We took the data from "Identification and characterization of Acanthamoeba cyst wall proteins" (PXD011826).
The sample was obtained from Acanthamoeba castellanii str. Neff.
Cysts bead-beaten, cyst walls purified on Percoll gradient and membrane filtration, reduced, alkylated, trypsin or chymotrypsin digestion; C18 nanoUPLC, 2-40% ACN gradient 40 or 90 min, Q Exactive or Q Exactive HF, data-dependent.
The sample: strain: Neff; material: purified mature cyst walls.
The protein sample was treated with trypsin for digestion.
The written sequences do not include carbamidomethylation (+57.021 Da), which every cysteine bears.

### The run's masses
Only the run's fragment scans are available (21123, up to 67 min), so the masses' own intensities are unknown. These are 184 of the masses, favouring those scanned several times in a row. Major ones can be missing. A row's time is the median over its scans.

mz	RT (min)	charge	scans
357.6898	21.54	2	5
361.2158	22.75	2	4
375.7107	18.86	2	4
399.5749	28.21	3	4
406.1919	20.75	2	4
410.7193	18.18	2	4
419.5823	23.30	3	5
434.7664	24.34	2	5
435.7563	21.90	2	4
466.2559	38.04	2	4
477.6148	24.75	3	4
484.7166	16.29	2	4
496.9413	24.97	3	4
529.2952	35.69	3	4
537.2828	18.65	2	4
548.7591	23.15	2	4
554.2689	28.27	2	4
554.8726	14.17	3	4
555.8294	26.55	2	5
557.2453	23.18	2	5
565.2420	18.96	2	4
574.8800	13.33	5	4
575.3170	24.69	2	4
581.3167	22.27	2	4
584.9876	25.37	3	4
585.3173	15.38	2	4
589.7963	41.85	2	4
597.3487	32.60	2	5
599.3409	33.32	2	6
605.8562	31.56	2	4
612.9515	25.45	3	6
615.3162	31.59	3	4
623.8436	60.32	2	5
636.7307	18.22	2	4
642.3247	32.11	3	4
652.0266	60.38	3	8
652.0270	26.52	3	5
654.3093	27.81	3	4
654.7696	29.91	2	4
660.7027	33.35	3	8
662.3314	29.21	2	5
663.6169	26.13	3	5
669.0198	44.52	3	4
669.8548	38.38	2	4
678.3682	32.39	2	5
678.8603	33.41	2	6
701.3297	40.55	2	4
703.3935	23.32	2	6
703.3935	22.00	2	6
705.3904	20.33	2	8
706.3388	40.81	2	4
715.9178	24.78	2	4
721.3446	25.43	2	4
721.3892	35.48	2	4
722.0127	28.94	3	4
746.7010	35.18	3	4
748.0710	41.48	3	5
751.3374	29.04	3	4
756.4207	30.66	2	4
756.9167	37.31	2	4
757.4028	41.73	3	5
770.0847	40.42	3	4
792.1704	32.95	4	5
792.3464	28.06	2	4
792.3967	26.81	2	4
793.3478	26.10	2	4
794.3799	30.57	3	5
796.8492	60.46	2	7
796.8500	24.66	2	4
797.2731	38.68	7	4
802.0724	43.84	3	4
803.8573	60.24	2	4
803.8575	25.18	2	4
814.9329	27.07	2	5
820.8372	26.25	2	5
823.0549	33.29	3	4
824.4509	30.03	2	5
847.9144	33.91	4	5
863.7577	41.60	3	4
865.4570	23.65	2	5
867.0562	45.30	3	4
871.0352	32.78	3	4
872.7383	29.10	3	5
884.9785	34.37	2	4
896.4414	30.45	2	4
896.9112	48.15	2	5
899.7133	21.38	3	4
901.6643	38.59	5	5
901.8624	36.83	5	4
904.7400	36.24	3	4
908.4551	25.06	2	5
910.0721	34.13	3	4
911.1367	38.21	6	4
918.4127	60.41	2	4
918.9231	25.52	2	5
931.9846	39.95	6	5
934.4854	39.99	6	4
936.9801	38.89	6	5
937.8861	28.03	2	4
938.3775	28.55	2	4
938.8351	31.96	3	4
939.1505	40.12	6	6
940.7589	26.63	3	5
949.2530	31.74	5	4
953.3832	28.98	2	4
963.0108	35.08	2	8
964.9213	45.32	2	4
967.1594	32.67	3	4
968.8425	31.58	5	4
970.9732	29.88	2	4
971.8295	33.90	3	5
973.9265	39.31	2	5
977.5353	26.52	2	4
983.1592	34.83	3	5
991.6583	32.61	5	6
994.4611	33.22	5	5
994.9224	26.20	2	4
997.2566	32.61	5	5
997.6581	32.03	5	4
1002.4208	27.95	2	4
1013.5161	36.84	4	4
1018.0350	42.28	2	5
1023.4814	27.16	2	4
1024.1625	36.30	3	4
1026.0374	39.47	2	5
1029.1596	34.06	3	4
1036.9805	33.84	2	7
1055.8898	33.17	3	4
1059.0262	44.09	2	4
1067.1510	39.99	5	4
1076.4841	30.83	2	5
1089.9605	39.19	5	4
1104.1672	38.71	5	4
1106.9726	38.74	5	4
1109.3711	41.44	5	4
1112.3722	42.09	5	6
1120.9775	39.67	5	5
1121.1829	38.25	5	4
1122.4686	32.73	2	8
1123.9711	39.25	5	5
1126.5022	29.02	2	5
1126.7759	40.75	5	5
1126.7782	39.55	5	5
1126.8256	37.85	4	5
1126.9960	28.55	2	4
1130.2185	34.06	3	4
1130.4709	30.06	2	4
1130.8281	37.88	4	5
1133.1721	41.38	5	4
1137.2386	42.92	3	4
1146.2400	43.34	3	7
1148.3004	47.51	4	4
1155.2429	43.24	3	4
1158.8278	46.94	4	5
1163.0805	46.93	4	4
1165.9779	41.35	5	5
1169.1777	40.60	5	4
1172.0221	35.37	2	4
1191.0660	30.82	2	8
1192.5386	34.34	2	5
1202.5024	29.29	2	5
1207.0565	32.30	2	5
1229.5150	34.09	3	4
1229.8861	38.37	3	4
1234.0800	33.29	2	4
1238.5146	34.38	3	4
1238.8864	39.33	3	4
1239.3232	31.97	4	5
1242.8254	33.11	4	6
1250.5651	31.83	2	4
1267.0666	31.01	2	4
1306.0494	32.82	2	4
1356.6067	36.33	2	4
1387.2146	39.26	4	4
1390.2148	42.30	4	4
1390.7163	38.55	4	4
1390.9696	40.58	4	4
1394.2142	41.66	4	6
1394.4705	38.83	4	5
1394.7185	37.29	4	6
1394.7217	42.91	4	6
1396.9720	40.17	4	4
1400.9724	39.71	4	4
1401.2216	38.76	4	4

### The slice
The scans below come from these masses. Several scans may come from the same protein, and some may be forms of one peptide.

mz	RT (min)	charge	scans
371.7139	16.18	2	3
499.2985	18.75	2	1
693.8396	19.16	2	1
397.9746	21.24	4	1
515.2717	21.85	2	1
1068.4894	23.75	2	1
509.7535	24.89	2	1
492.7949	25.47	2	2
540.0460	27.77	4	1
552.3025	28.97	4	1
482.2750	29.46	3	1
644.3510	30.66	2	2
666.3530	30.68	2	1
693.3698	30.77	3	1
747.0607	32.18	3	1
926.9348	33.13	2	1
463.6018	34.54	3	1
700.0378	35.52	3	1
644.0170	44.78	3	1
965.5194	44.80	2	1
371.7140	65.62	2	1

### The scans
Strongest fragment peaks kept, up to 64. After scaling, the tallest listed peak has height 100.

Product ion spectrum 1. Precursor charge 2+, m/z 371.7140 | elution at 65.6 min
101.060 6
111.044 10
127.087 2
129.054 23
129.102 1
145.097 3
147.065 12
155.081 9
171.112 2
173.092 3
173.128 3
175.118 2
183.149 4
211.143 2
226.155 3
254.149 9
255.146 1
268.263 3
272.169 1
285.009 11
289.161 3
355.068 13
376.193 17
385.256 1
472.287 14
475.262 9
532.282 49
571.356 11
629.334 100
Top candidate: LPGVSGGR (near certain)
Source protein: Hsp20/alpha crystallin superfamily protein (ACA1_209250, L8GZP5)
Peak identities:
127.087,int. PG-CO
155.081,int. PG
175.118,y1
183.149,a2
211.143,b2
254.149,int. PGV
289.161,y3
376.193,y4
475.262,y5
532.282,y6
629.334,y7

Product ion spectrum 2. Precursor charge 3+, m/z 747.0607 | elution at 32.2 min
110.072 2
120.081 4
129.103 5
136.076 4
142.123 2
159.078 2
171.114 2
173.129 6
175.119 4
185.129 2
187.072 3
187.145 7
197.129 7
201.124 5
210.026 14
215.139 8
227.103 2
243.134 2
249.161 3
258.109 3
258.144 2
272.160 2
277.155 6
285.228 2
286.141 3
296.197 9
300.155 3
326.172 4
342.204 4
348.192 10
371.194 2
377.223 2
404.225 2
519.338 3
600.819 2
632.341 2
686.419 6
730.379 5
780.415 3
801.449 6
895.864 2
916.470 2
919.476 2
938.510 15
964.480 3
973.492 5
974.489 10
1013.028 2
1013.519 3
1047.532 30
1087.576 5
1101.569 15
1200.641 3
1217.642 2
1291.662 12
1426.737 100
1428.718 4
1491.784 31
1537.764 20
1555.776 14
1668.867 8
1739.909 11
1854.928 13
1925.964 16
Top candidate: LTVADALEPEVYHDGEVIIR (near certain)
Source protein: cAMPdependent protein kinase type I-alpha regulatory subunit, putative (ACA1_310810, L8GTK4)
Peak identities:
110.072,H immonium
136.076,Y immonium
159.078,int. AD-CO
171.114,int. VA
173.129,int. TV-CO
175.119,y1
185.129,int. AL
187.072,int. AD
187.145,a2
197.129,b2-H2O
201.124,int. TV
215.139,b2
227.103,int. EP
243.134,int. LE
258.109,int. ADA
272.160,int. TVA
286.141,int. VAD
296.197,b3-H2O
300.155,int. DAL
326.172,int. PEV
342.204,int. EVI
371.194,int. ADAL
600.819,y10++
686.419,y6
801.449,y7
938.510,y8
1013.028,y18++
1101.569,y9
1200.641,y10
1426.737,y12
1537.764,y13-H2O
1555.776,y13
1668.867,y14
1739.909,y15
1854.928,y16
1925.964,y17

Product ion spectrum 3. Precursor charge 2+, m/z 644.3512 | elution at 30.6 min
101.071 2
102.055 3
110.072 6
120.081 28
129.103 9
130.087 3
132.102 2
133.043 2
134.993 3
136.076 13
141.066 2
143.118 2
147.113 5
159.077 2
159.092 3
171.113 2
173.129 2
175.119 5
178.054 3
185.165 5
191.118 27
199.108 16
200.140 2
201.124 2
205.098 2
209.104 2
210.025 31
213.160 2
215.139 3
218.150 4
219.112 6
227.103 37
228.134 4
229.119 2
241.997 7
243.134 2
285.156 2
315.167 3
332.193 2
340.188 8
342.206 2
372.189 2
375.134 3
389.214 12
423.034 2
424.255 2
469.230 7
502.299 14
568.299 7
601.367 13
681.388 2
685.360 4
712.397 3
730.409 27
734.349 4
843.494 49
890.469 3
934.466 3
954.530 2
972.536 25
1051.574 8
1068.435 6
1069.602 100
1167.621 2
Top candidate: AFPEIEVLGNAK (near certain)
Source protein: SelT/selW/selH selenoprotein domain containing protein (ACA1_149170, L8HB54)
Peak identities:
102.055,E immonium
120.081,F immonium
129.103,y1-H2O
130.087,y1-NH3
143.118,int. LG-CO
147.113,y1
171.113,int. LG
185.165,int. VL-CO
191.118,a2
199.108,int. PE-CO
200.140,y2-H2O
201.124,y2-NH3
213.160,int. VL
215.139,int. EI-CO
218.150,y2
219.112,b2
227.103,int. PE
229.119,int. EV
243.134,int. EI
285.156,int. LGN
315.167,y3-NH3
332.193,y3
340.188,int. PEI
372.189,y4-NH3
389.214,y4
469.230,int. PEIE
502.299,y5
568.299,int. PEIEV
601.367,y6
712.397,y7-H2O
730.409,y7
843.494,y8
954.530,y9-H2O
972.536,y9
1051.574,y10-H2O

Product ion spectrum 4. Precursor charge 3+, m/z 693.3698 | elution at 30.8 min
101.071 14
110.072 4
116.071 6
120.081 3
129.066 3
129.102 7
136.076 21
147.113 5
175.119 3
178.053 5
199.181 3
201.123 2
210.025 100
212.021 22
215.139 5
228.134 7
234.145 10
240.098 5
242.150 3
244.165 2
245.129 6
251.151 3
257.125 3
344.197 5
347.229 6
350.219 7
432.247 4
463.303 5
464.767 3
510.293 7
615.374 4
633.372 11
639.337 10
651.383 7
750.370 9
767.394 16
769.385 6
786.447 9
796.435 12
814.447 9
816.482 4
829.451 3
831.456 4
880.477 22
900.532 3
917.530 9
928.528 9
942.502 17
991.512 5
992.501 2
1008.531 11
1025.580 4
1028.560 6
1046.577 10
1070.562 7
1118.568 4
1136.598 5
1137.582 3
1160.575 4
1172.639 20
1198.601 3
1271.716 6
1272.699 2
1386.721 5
Top candidate: VIHLSTYQQQLQEYLSK (near certain)
Source protein: Nucleolar protein 56 (ACA1_180800, L8GDR3)
Peak identities:
101.071,Q immonium
110.072,H immonium
129.102,y1-H2O
136.076,Y immonium
147.113,y1
234.145,y2
347.229,y3
350.219,b3
463.303,b4
510.293,y4
633.372,b6-H2O
639.337,y5
651.383,b6
750.370,y6-NH3
767.394,y6
786.447,a7
796.435,b7-H2O
814.447,b7
880.477,y7
942.502,b8
991.512,y8-NH3
1008.531,y8
1070.562,b9
1136.598,y9

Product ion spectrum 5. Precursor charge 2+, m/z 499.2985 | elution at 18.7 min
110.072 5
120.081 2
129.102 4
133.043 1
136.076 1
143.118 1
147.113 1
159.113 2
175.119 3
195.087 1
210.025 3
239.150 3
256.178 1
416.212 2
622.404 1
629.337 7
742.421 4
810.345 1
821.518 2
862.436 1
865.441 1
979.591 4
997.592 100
Top candidate: VRLPGVSGGR (very likely)
Source protein: Hsp20/alpha crystallin superfamily protein (ACA1_209250, L8GZP5)
Peak identities:
175.119,y1
239.150,b2-NH3
256.178,b2
622.404,b6
629.337,y7
742.421,y8
997.592,precursor

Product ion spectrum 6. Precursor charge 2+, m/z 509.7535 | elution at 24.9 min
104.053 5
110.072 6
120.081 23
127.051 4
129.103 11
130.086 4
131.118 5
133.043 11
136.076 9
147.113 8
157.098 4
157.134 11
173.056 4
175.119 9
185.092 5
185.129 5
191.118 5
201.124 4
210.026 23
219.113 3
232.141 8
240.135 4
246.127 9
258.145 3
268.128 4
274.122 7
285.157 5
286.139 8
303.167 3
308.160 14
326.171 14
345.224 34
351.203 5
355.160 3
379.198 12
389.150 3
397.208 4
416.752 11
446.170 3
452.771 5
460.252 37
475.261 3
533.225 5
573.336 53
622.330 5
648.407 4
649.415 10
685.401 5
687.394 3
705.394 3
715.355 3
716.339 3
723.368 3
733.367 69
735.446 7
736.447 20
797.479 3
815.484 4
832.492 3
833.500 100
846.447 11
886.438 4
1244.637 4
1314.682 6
Top candidate: GDLCIDIGR (near certain)
Source protein: Nucleoside diphosphate kinase (ACA1_218640, L8GQE5)
Peak identities:
133.043,C(cam) immonium
173.056,b2
175.119,y1
232.141,y2
258.145,a3
268.128,b3-H2O
286.139,b3
345.224,y3
389.150,int. DLC
446.170,b4
460.252,y4
573.336,y5
715.355,y6-H2O
716.339,y6-NH3
733.367,y6
846.447,y7

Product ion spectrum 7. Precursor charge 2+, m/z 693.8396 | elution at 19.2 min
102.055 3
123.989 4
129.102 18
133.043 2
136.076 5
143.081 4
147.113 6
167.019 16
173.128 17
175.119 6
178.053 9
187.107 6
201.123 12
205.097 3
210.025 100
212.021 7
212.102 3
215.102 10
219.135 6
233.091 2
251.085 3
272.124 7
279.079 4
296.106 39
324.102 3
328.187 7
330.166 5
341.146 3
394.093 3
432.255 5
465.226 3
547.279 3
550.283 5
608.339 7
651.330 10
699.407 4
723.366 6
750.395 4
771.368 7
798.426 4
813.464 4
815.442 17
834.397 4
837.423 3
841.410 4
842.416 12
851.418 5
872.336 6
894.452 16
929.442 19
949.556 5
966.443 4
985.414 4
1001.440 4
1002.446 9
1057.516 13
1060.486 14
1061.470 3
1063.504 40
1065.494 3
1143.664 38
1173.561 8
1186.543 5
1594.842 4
Top candidate: SLEYGSVTGSASTK (near certain)
Source protein: Transmembrane protein (ACA1_380770, L8GMU6)
Peak identities:
102.055,E immonium
129.102,y1-H2O
136.076,Y immonium
147.113,y1
173.128,a2
201.123,b2
330.166,b3
550.283,y6
651.330,y7
750.395,y8
837.423,y9
894.452,y10
1057.516,y11

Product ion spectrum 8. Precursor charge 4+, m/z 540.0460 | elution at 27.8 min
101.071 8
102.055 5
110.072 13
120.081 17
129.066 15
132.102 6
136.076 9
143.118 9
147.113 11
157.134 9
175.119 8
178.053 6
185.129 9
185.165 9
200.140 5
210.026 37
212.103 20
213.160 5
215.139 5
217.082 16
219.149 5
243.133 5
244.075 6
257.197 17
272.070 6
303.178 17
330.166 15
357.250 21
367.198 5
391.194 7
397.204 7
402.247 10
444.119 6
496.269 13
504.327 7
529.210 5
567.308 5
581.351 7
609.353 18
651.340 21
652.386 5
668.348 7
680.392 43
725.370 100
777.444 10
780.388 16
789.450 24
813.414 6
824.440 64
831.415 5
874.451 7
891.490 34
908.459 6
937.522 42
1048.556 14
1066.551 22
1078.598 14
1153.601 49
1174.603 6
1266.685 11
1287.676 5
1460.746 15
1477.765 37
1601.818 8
Top candidate: KMHVIAPNLSELVGEHVGAR (near certain)
Source protein: Nucleolar protein 56 (ACA1_180800, L8GDR3)
Peak identities:
101.071,int. GA-CO
102.055,E immonium
110.072,H immonium
129.066,int. GA
157.134,int. IA-CO
175.119,y1
185.129,int. IA
185.165,int. VI-CO
212.103,int. PN
213.160,int. VI
215.139,int. EL-CO
217.082,int. SE
243.133,int. EL
303.178,y3
330.166,int. LSE
397.204,b3
402.247,y4
496.269,b4
609.353,b5
668.348,y6
680.392,b6
725.370,y7
777.444,b7
824.440,y8
874.451,b8-NH3
891.490,b8
937.522,y9
1048.556,y10-H2O
1066.551,y10
1153.601,y11
1266.685,y12
1460.746,y14-NH3
1477.765,y14
1601.818,b15-NH3

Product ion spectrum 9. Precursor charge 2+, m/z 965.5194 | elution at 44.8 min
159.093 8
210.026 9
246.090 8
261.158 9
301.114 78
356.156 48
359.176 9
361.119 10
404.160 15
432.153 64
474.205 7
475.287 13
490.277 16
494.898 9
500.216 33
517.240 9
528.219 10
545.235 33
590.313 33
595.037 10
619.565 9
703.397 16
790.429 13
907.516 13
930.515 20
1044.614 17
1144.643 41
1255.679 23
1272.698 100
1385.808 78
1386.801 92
Top candidate: ADNMIIQTINLLDTLNK (near certain)
Source protein: Nucleolar protein 56 (ACA1_180800, L8GDR3)
Peak identities:
246.090,int. NM
261.158,y2
301.114,b3
359.176,int. NMI
361.119,int. DNM
404.160,a4
432.153,b4
475.287,y4
517.240,a5
528.219,b5-NH3
545.235,b5
590.313,y5
703.397,y6
930.515,y8
1144.643,y10
1255.679,y11-NH3
1272.698,y11
1385.808,y12
1386.801,y12 M+1

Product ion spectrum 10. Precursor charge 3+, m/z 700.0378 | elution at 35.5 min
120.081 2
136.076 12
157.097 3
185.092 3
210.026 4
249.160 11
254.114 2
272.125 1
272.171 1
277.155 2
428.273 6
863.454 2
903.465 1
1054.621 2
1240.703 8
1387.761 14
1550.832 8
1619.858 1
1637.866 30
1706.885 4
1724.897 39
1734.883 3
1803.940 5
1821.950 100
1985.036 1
Top candidate: LYPSSYFGEIALLTDRPR (near certain)
Source protein: cAMPdependent protein kinase type I-alpha regulatory subunit, putative (ACA1_310810, L8GTK4)
Peak identities:
120.081,F immonium
136.076,Y immonium
157.097,int. PS-CO
185.092,int. PS
249.160,a2
254.114,int. PSS-H2O
272.125,int. PSS
272.171,y2
277.155,b2
428.273,y3
1240.703,y11
1387.761,y12
1550.832,y13
1619.858,y14-H2O
1637.866,y14
1706.885,y15-H2O
1724.897,y15
1803.940,y16-H2O
1821.950,y16

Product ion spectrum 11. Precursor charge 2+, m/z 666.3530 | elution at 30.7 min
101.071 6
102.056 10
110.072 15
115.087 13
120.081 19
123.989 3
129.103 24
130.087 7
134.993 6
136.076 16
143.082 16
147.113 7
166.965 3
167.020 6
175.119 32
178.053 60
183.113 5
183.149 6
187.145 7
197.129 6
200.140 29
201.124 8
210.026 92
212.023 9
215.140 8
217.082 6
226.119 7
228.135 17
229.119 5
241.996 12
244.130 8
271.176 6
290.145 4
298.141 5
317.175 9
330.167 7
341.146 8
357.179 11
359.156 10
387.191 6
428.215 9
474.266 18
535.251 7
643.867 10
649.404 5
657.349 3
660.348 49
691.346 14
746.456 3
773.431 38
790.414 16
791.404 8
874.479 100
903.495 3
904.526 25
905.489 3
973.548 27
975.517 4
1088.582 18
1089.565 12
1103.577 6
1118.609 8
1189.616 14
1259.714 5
Top candidate: AATDVTLWAIDR (near certain)
Source protein: cAMPdependent protein kinase type I-alpha regulatory subunit, putative (ACA1_310810, L8GTK4)
Peak identities:
115.087,a2
143.082,b2
175.119,y1
226.119,b3-H2O
244.130,b3
290.145,y2
341.146,b4-H2O
359.156,b4
474.266,y4
657.349,precursor-H2O++
660.348,y5
773.431,y6
874.479,y7
973.548,y8
1088.582,y9
1189.616,y10

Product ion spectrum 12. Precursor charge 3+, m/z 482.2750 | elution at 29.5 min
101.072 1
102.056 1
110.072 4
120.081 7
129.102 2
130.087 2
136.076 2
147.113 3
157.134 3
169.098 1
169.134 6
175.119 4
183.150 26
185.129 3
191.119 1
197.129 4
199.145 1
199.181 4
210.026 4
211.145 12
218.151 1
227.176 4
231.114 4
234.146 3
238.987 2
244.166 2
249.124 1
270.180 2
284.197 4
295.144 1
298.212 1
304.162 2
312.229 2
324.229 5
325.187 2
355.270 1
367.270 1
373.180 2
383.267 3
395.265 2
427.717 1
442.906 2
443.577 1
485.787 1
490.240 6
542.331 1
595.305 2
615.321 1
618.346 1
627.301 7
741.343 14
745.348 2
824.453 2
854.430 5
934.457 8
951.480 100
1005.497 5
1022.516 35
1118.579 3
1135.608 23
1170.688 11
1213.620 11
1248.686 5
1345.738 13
Top candidate: VPILAPLNHWER (near certain)
Source protein: cAMPdependent protein kinase type I-alpha regulatory subunit, putative (ACA1_310810, L8GTK4)
Peak identities:
102.056,E immonium
110.072,H immonium
157.134,int. LA-CO
169.098,int. AP
169.134,a2
175.119,y1
183.150,int. PI-CO
185.129,int. LA
197.129,b2
199.181,int. IL-CO
211.145,int. PI
227.176,int. IL
298.212,int. ILA
304.162,y2
324.229,int. PIL
325.187,int. PLN
395.265,int. PILA
427.717,y6++
490.240,y3
627.301,y4
741.343,y5
854.430,y6
934.457,y7-NH3
951.480,y7
1005.497,y8-NH3
1022.516,y8
1118.579,y9-NH3
1135.608,y9
1248.686,y10
1345.738,y11

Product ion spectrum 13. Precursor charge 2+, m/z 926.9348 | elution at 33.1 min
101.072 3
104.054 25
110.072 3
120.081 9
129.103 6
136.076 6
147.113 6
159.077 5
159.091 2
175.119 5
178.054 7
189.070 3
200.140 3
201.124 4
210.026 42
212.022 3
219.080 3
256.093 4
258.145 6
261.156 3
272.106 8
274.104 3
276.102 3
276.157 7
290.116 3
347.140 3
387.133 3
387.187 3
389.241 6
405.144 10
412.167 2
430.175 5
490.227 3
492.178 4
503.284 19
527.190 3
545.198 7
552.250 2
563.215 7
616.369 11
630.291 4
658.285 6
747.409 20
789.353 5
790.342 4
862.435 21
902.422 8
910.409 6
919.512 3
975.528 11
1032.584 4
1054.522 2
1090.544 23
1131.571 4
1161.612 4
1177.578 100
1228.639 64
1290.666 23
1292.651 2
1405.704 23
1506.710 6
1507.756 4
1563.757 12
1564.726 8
Top candidate: ASMGTDISDLDMLNIEK (near certain)
Source protein: Nucleolar protein 56 (ACA1_180800, L8GDR3)
Peak identities:
104.054,M immonium
129.103,y1-H2O
147.113,y1
159.077,b2
189.070,int. MG
201.124,int. IS
219.080,int. SM
256.093,int. GTD-H2O
258.145,y2-H2O
272.106,b3-H2O
274.104,int. GTD
276.102,int. SMG
276.157,y2
290.116,b3
347.140,b4
387.187,int. GTDI
389.241,y3
405.144,int. MGTD
430.175,b5-H2O
503.284,y4
563.215,b6
616.369,y5
658.285,b7-H2O
747.409,y6
862.435,y7
975.528,y8
1090.544,y9
1177.578,y10
1290.666,y11
1405.704,y12
1563.757,y14

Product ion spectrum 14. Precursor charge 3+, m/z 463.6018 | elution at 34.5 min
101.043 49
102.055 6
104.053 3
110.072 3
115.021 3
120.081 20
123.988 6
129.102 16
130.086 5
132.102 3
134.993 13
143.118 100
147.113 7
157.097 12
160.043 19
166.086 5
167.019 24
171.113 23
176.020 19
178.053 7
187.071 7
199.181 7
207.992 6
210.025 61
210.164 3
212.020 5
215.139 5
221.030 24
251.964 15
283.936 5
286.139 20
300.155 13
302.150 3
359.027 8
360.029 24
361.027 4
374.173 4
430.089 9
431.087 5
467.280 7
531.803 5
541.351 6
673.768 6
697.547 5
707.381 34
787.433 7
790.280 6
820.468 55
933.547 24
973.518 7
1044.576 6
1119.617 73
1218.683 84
Top candidate: GIVGEIIQRFEK (near certain)
Source protein: Nucleoside diphosphate kinase (ACA1_218640, L8GQE5)
Peak identities:
102.055,E immonium
120.081,F immonium
129.102,y1-H2O
130.086,y1-NH3
143.118,a2
147.113,y1
157.097,int. VG
171.113,b2
187.071,int. GE
286.139,int. VGE
300.155,int. GEI
467.280,y7++
531.803,y8++
707.381,y5
820.468,y6
933.547,y7
1044.576,y8-H2O
1119.617,y9
1218.683,y10

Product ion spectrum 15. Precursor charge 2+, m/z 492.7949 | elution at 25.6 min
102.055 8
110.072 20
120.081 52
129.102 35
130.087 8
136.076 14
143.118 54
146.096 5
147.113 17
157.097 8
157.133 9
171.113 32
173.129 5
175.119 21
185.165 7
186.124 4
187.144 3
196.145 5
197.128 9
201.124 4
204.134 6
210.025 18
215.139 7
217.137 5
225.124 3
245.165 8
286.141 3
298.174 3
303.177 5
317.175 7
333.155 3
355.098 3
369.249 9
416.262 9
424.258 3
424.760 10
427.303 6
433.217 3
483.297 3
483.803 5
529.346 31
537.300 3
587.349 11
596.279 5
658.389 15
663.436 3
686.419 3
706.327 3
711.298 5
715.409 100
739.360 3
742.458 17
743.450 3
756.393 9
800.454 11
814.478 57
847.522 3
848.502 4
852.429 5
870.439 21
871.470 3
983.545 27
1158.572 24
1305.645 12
Against scan 14, this peptide measures about 404.21 Da lighter. The peaks in common include that scan's b2. Moved by the same mass: scan 14's y5 to 303.177 (y2 here), y6 to 416.262 (y3 here), y7 to 529.346 (y4 here), y9 to 715.409 (y6 here), y10 to 814.478 (y7 here).
Top candidate: GIVGEIIQR (near certain)
Source protein: Nucleoside diphosphate kinase (ACA1_218640, L8GQE5)
Peak identities:
102.055,E immonium
143.118,a2
171.113,b2
175.119,y1
286.141,int. VGE
303.177,y2
416.262,y3
529.346,y4
658.389,y5
715.409,y6
814.478,y7

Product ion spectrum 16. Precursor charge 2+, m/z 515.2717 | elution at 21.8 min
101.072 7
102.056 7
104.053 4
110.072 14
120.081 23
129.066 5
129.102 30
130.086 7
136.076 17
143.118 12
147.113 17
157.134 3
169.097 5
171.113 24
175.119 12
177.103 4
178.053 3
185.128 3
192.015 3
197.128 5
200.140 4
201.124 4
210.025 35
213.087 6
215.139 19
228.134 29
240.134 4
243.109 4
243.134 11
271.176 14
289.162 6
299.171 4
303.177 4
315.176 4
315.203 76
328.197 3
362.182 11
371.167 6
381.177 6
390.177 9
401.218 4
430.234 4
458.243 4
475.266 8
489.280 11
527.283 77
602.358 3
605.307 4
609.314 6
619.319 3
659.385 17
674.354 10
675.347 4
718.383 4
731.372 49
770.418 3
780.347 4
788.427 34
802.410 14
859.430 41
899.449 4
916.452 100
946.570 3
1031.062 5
Top candidate: LGGAGFPDPAK (near certain)
Source protein: SelT/selW/selH selenoprotein domain containing protein (ACA1_149170, L8HB54)
Peak identities:
101.072,int. GA-CO
120.081,F immonium
129.066,int. GA
129.102,y1-H2O
130.086,y1-NH3
143.118,a2
147.113,y1
169.097,int. PA
171.113,b2
200.140,a3
201.124,y2-NH3
213.087,int. PD
228.134,b3
243.109,int. GGAG
271.176,a4
299.171,b4
315.203,y3
381.177,int. PDPA
430.234,y4
527.283,y5
674.354,y6
731.372,y7
802.410,y8
859.430,y9
916.452,y10

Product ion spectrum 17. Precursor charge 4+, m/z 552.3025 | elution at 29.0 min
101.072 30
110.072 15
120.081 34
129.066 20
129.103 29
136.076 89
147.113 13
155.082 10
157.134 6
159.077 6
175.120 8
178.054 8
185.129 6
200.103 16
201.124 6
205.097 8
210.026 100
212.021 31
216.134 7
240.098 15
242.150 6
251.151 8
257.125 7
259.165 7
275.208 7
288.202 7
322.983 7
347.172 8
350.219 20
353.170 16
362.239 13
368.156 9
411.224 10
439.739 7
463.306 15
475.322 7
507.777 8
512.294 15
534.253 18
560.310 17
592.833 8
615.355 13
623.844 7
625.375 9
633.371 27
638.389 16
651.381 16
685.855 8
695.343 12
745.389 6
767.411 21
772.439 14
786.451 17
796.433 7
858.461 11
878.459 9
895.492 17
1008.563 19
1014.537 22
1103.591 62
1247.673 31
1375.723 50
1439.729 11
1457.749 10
Compared with scan 4, this peptide measures about 128.09 Da heavier. Shared peaks include that scan's b3, b4, b6 and y1. Moved by the same mass: scan 4's y2 to 362.239 (y3 here), y3 to 475.322 (y4 here), y4 to 638.389 (y5 here), y6 to 895.492 (y7 here), y7 to 1008.563 (y8 here).
Top candidate: VIHLSTYQQQLQEYLSKK (near certain)
Source protein: Nucleolar protein 56 (ACA1_180800, L8GDR3)
Peak identities:
101.072,Q immonium
110.072,H immonium
129.103,y1-H2O
136.076,Y immonium
147.113,y1
275.208,y2
350.219,b3
362.239,y3
439.739,y7-NH3++
463.306,b4
475.322,y4
560.310,y9-NH3++
623.844,y10-H2O++
633.371,b6-H2O
638.389,y5
651.381,b6
796.433,b7-H2O
878.459,y7-NH3
895.492,y7
1008.563,y8
1247.673,y10-NH3
1375.723,y11-NH3
Further peaks fit a co-eluting peptide: GAASGEGLGNAFLSHIR, charge 3, m/z 552.95; its peaks: b2 129.066, y1 175.120, b3 200.103, y2 288.202, y4 512.294, y5 625.375, y14 1457.749

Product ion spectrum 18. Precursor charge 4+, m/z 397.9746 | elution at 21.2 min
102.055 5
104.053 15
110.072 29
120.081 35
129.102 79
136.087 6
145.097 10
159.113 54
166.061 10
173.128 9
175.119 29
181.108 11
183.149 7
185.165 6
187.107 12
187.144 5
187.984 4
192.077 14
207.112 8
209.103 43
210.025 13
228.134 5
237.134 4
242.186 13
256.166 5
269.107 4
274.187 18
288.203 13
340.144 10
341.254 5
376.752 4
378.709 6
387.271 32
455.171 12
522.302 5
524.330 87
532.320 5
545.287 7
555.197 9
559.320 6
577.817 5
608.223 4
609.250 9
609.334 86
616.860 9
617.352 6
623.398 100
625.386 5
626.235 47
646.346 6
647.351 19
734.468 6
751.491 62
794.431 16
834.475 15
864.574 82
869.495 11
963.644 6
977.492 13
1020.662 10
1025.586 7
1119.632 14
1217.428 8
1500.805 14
Top candidate: AHMDNGVLKVHLVR (near certain)
Source protein: Hsp20/alpha crystallin superfamily protein (ACA1_209250, L8GZP5)
Peak identities:
104.053,M immonium
110.072,H immonium
175.119,y1
181.108,a2
209.103,b2
237.134,int. VH
242.186,int. LK
269.107,int. HM
274.187,y2
340.144,b3
341.254,int. VLK
387.271,y3
455.171,b4
524.330,y4
608.223,b6-H2O
616.860,y11-NH3++
623.398,y5
626.235,b6
734.468,y6-NH3
751.491,y6
864.574,y7
963.644,y8
1020.662,y9
1500.805,y13-NH3

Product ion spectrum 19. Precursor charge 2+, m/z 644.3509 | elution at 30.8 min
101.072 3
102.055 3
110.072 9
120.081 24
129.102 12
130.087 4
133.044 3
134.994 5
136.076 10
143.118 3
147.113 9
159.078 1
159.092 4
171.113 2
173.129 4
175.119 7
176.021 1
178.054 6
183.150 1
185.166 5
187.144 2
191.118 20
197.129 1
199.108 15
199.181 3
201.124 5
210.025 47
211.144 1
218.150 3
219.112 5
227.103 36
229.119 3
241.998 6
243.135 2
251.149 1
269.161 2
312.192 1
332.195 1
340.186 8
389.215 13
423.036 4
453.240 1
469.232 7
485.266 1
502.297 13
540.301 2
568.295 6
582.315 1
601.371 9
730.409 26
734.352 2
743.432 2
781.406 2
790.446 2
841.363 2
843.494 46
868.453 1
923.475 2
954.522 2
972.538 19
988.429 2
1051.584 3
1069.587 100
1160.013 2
The same precursor as scan 3 and at about the same time. Shared peaks include scan 3's y2, y3, y4, y5, y6, y7, y8 and y9.
Top candidate: AFPEIEVLGNAK (near certain)
Source protein: SelT/selW/selH selenoprotein domain containing protein (ACA1_149170, L8HB54)
Peak identities:
102.055,E immonium
120.081,F immonium
129.102,y1-H2O
130.087,y1-NH3
143.118,int. LG-CO
147.113,y1
171.113,int. LG
191.118,a2
199.108,int. PE-CO
201.124,y2-NH3
218.150,y2
219.112,b2
227.103,int. PE
229.119,int. EV
243.135,int. EI
332.195,y3
340.186,int. PEI
389.215,y4
469.232,int. PEIE
485.266,y5-NH3
502.297,y5
568.295,int. PEIEV
601.371,y6
730.409,y7
843.494,y8
954.522,y9-H2O
972.538,y9
1051.584,y10-H2O
1069.587,y10

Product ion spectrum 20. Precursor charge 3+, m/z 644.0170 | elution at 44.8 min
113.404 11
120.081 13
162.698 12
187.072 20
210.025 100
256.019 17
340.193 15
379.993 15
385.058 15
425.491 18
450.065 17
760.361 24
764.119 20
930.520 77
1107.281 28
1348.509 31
Top candidate: ADNMIIQTINLLDTLNK (toss-up)
Source protein: Nucleolar protein 56 (ACA1_180800, L8GDR3), if the peptide is right
Peak identities:
187.072,b2
930.520,y8

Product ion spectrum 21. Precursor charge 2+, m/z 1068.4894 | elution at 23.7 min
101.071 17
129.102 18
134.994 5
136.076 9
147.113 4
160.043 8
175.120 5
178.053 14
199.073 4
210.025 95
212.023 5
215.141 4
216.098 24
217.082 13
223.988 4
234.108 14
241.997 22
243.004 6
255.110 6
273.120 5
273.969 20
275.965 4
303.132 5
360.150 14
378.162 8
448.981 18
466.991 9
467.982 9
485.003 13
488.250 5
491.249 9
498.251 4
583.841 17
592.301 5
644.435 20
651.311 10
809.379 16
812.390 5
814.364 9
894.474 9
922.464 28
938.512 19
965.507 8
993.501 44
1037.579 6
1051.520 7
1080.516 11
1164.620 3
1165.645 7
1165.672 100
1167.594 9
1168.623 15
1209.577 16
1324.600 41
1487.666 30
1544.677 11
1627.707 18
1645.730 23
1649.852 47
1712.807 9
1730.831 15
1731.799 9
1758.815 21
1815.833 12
Top candidate: TRETYGTLASEDYGTIGSQS (near certain)
Source protein: Transmembrane protein (ACA1_380770, L8GMU6)
Peak identities:
101.071,Q immonium
136.076,Y immonium
215.141,int. TL
216.098,y2-H2O
217.082,y2-NH3
234.108,y2
255.110,int. GSQ-H2O
273.120,int. GSQ
303.132,y3-H2O
360.150,y4-H2O
378.162,y4
488.250,b4
491.249,y5
592.301,y6
651.311,b5
809.379,b7
814.364,b15-H2O++
894.474,a8
922.464,b8
965.507,a9
993.501,b9
1209.577,b11
1324.600,b12
1487.666,b13
1544.677,b14
1627.707,b15-H2O
1645.730,b15
1730.831,a16
1758.815,b16
1815.833,b17

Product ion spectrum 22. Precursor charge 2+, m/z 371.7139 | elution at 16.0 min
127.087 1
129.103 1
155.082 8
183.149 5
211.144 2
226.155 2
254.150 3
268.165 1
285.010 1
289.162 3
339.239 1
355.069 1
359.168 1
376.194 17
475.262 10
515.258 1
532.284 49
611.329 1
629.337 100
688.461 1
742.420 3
Same precursor as scan 1, but 50 min earlier. The peaks in common include that scan's b2, y3, y4, y5, y6 and y7.
Top candidate: LPGVSGGR (near certain)
Source protein: Hsp20/alpha crystallin superfamily protein (ACA1_209250, L8GZP5)
Peak identities:
127.087,int. PG-CO
155.082,int. PG
183.149,a2
211.144,b2
254.150,int. PGV
268.165,b3
289.162,y3
359.168,y4-NH3
376.194,y4
475.262,y5
515.258,y6-NH3
532.284,y6
611.329,y7-H2O
629.337,y7
742.420,precursor

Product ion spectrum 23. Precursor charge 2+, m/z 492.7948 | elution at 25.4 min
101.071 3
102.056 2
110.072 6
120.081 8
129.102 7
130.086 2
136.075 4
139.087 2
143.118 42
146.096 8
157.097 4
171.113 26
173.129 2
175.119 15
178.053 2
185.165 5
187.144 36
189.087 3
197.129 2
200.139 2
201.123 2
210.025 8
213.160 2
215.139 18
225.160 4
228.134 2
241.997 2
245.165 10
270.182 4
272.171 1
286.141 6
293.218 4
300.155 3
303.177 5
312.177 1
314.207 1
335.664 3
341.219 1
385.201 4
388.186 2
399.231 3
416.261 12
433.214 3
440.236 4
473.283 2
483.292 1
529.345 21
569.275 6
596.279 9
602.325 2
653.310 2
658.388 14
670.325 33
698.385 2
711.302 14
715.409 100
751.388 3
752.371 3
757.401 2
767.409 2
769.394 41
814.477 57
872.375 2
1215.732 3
Same precursor as scan 15 and at about the same time. The peaks in common include that scan's b2, y1, y2, y3, y4, y5, y6 and y7.
Top candidate: GIVGEIIQR (near certain)
Source protein: Nucleoside diphosphate kinase (ACA1_218640, L8GQE5)
Peak identities:
101.071,Q immonium
102.056,E immonium
129.102,int. VG-CO
143.118,a2
157.097,int. VG
171.113,b2
175.119,y1
185.165,int. IV-CO
213.160,int. IV
270.182,b3
286.141,int. VGE
300.155,int. GEI
303.177,y2
399.231,y3-NH3
416.261,y3
529.345,y4
658.388,y5
698.385,y6-NH3
715.409,y6
814.477,y7

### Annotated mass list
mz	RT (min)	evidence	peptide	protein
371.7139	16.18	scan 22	LPGVSGGR	Hsp20/alpha crystallin superfamily protein (L8GZP5)
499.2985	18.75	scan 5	VRLPGVSGGR	Hsp20/alpha crystallin superfamily protein (L8GZP5)
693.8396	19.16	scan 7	SLEYGSVTGSASTK	Transmembrane protein (L8GMU6)
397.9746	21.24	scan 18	AHMDNGVLKVHLVR	Hsp20/alpha crystallin superfamily protein (L8GZP5)
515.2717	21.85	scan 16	LGGAGFPDPAK	SelT/selW/selH selenoprotein domain containing protein (L8HB54)
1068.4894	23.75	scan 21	TRETYGTLASEDYGTIGSQS	Transmembrane protein (L8GMU6)
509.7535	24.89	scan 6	GDLCIDIGR	Nucleoside diphosphate kinase (L8GQE5)
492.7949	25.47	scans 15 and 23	GIVGEIIQR	Nucleoside diphosphate kinase (L8GQE5)
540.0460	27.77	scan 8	KMHVIAPNLSELVGEHVGAR	Nucleolar protein 56 (L8GDR3)
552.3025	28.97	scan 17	VIHLSTYQQQLQEYLSKK	Nucleolar protein 56 (L8GDR3)
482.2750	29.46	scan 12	VPILAPLNHWER	cAMPdependent protein kinase type I-alpha regulatory subunit, putative (L8GTK4)
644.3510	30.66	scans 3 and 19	AFPEIEVLGNAK	SelT/selW/selH selenoprotein domain containing protein (L8HB54)
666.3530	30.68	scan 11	AATDVTLWAIDR	cAMPdependent protein kinase type I-alpha regulatory subunit, putative (L8GTK4)
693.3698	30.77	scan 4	VIHLSTYQQQLQEYLSK	Nucleolar protein 56 (L8GDR3)
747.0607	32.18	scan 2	LTVADALEPEVYHDGEVIIR	cAMPdependent protein kinase type I-alpha regulatory subunit, putative (L8GTK4)
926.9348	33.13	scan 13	ASMGTDISDLDMLNIEK	Nucleolar protein 56 (L8GDR3)
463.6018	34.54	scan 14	GIVGEIIQRFEK	Nucleoside diphosphate kinase (L8GQE5)
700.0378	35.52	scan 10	LYPSSYFGEIALLTDRPR	cAMPdependent protein kinase type I-alpha regulatory subunit, putative (L8GTK4)
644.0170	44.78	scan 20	ADNMIIQTINLLDTLNK (uncertain)	Nucleolar protein 56 (L8GDR3), if the peptide is right
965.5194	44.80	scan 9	ADNMIIQTINLLDTLNK	Nucleolar protein 56 (L8GDR3)
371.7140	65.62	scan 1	LPGVSGGR	Hsp20/alpha crystallin superfamily protein (L8GZP5)

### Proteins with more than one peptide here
- Scans 1, 5, 18 and 22: 3 peptides of Hsp20/alpha crystallin superfamily protein (ACA1_209250, L8GZP5). These scans cover residues 350-371 of its 414 residues.
- Scans 2, 10, 11 and 12: 4 peptides of cAMPdependent protein kinase type I-alpha regulatory subunit, putative (ACA1_310810, L8GTK4). These scans cover residues 295-306, 331-362 and 394-411 of its 457 residues.
- Scans 3, 16 and 19: 2 peptides of SelT/selW/selH selenoprotein domain containing protein (ACA1_149170, L8HB54). These scans cover residues 41-52 and 74-84 of its 99 residues.
- Scans 4, 8, 9, 13 and 17: 5 peptides of Nucleolar protein 56 (ACA1_180800, L8GDR3). These scans cover residues 176-192, 262-278 and 283-319 of its 517 residues. Scan 20 may belong here too.
- Scans 6, 14, 15 and 23: 3 peptides of Nucleoside diphosphate kinase (ACA1_218640, L8GQE5). These scans cover residues 101-112 and 188-196 of its 236 residues.
- Scans 7 and 21: 2 peptides of Transmembrane protein (ACA1_380770, L8GMU6). These scans cover residues 186-219 of its 219 residues.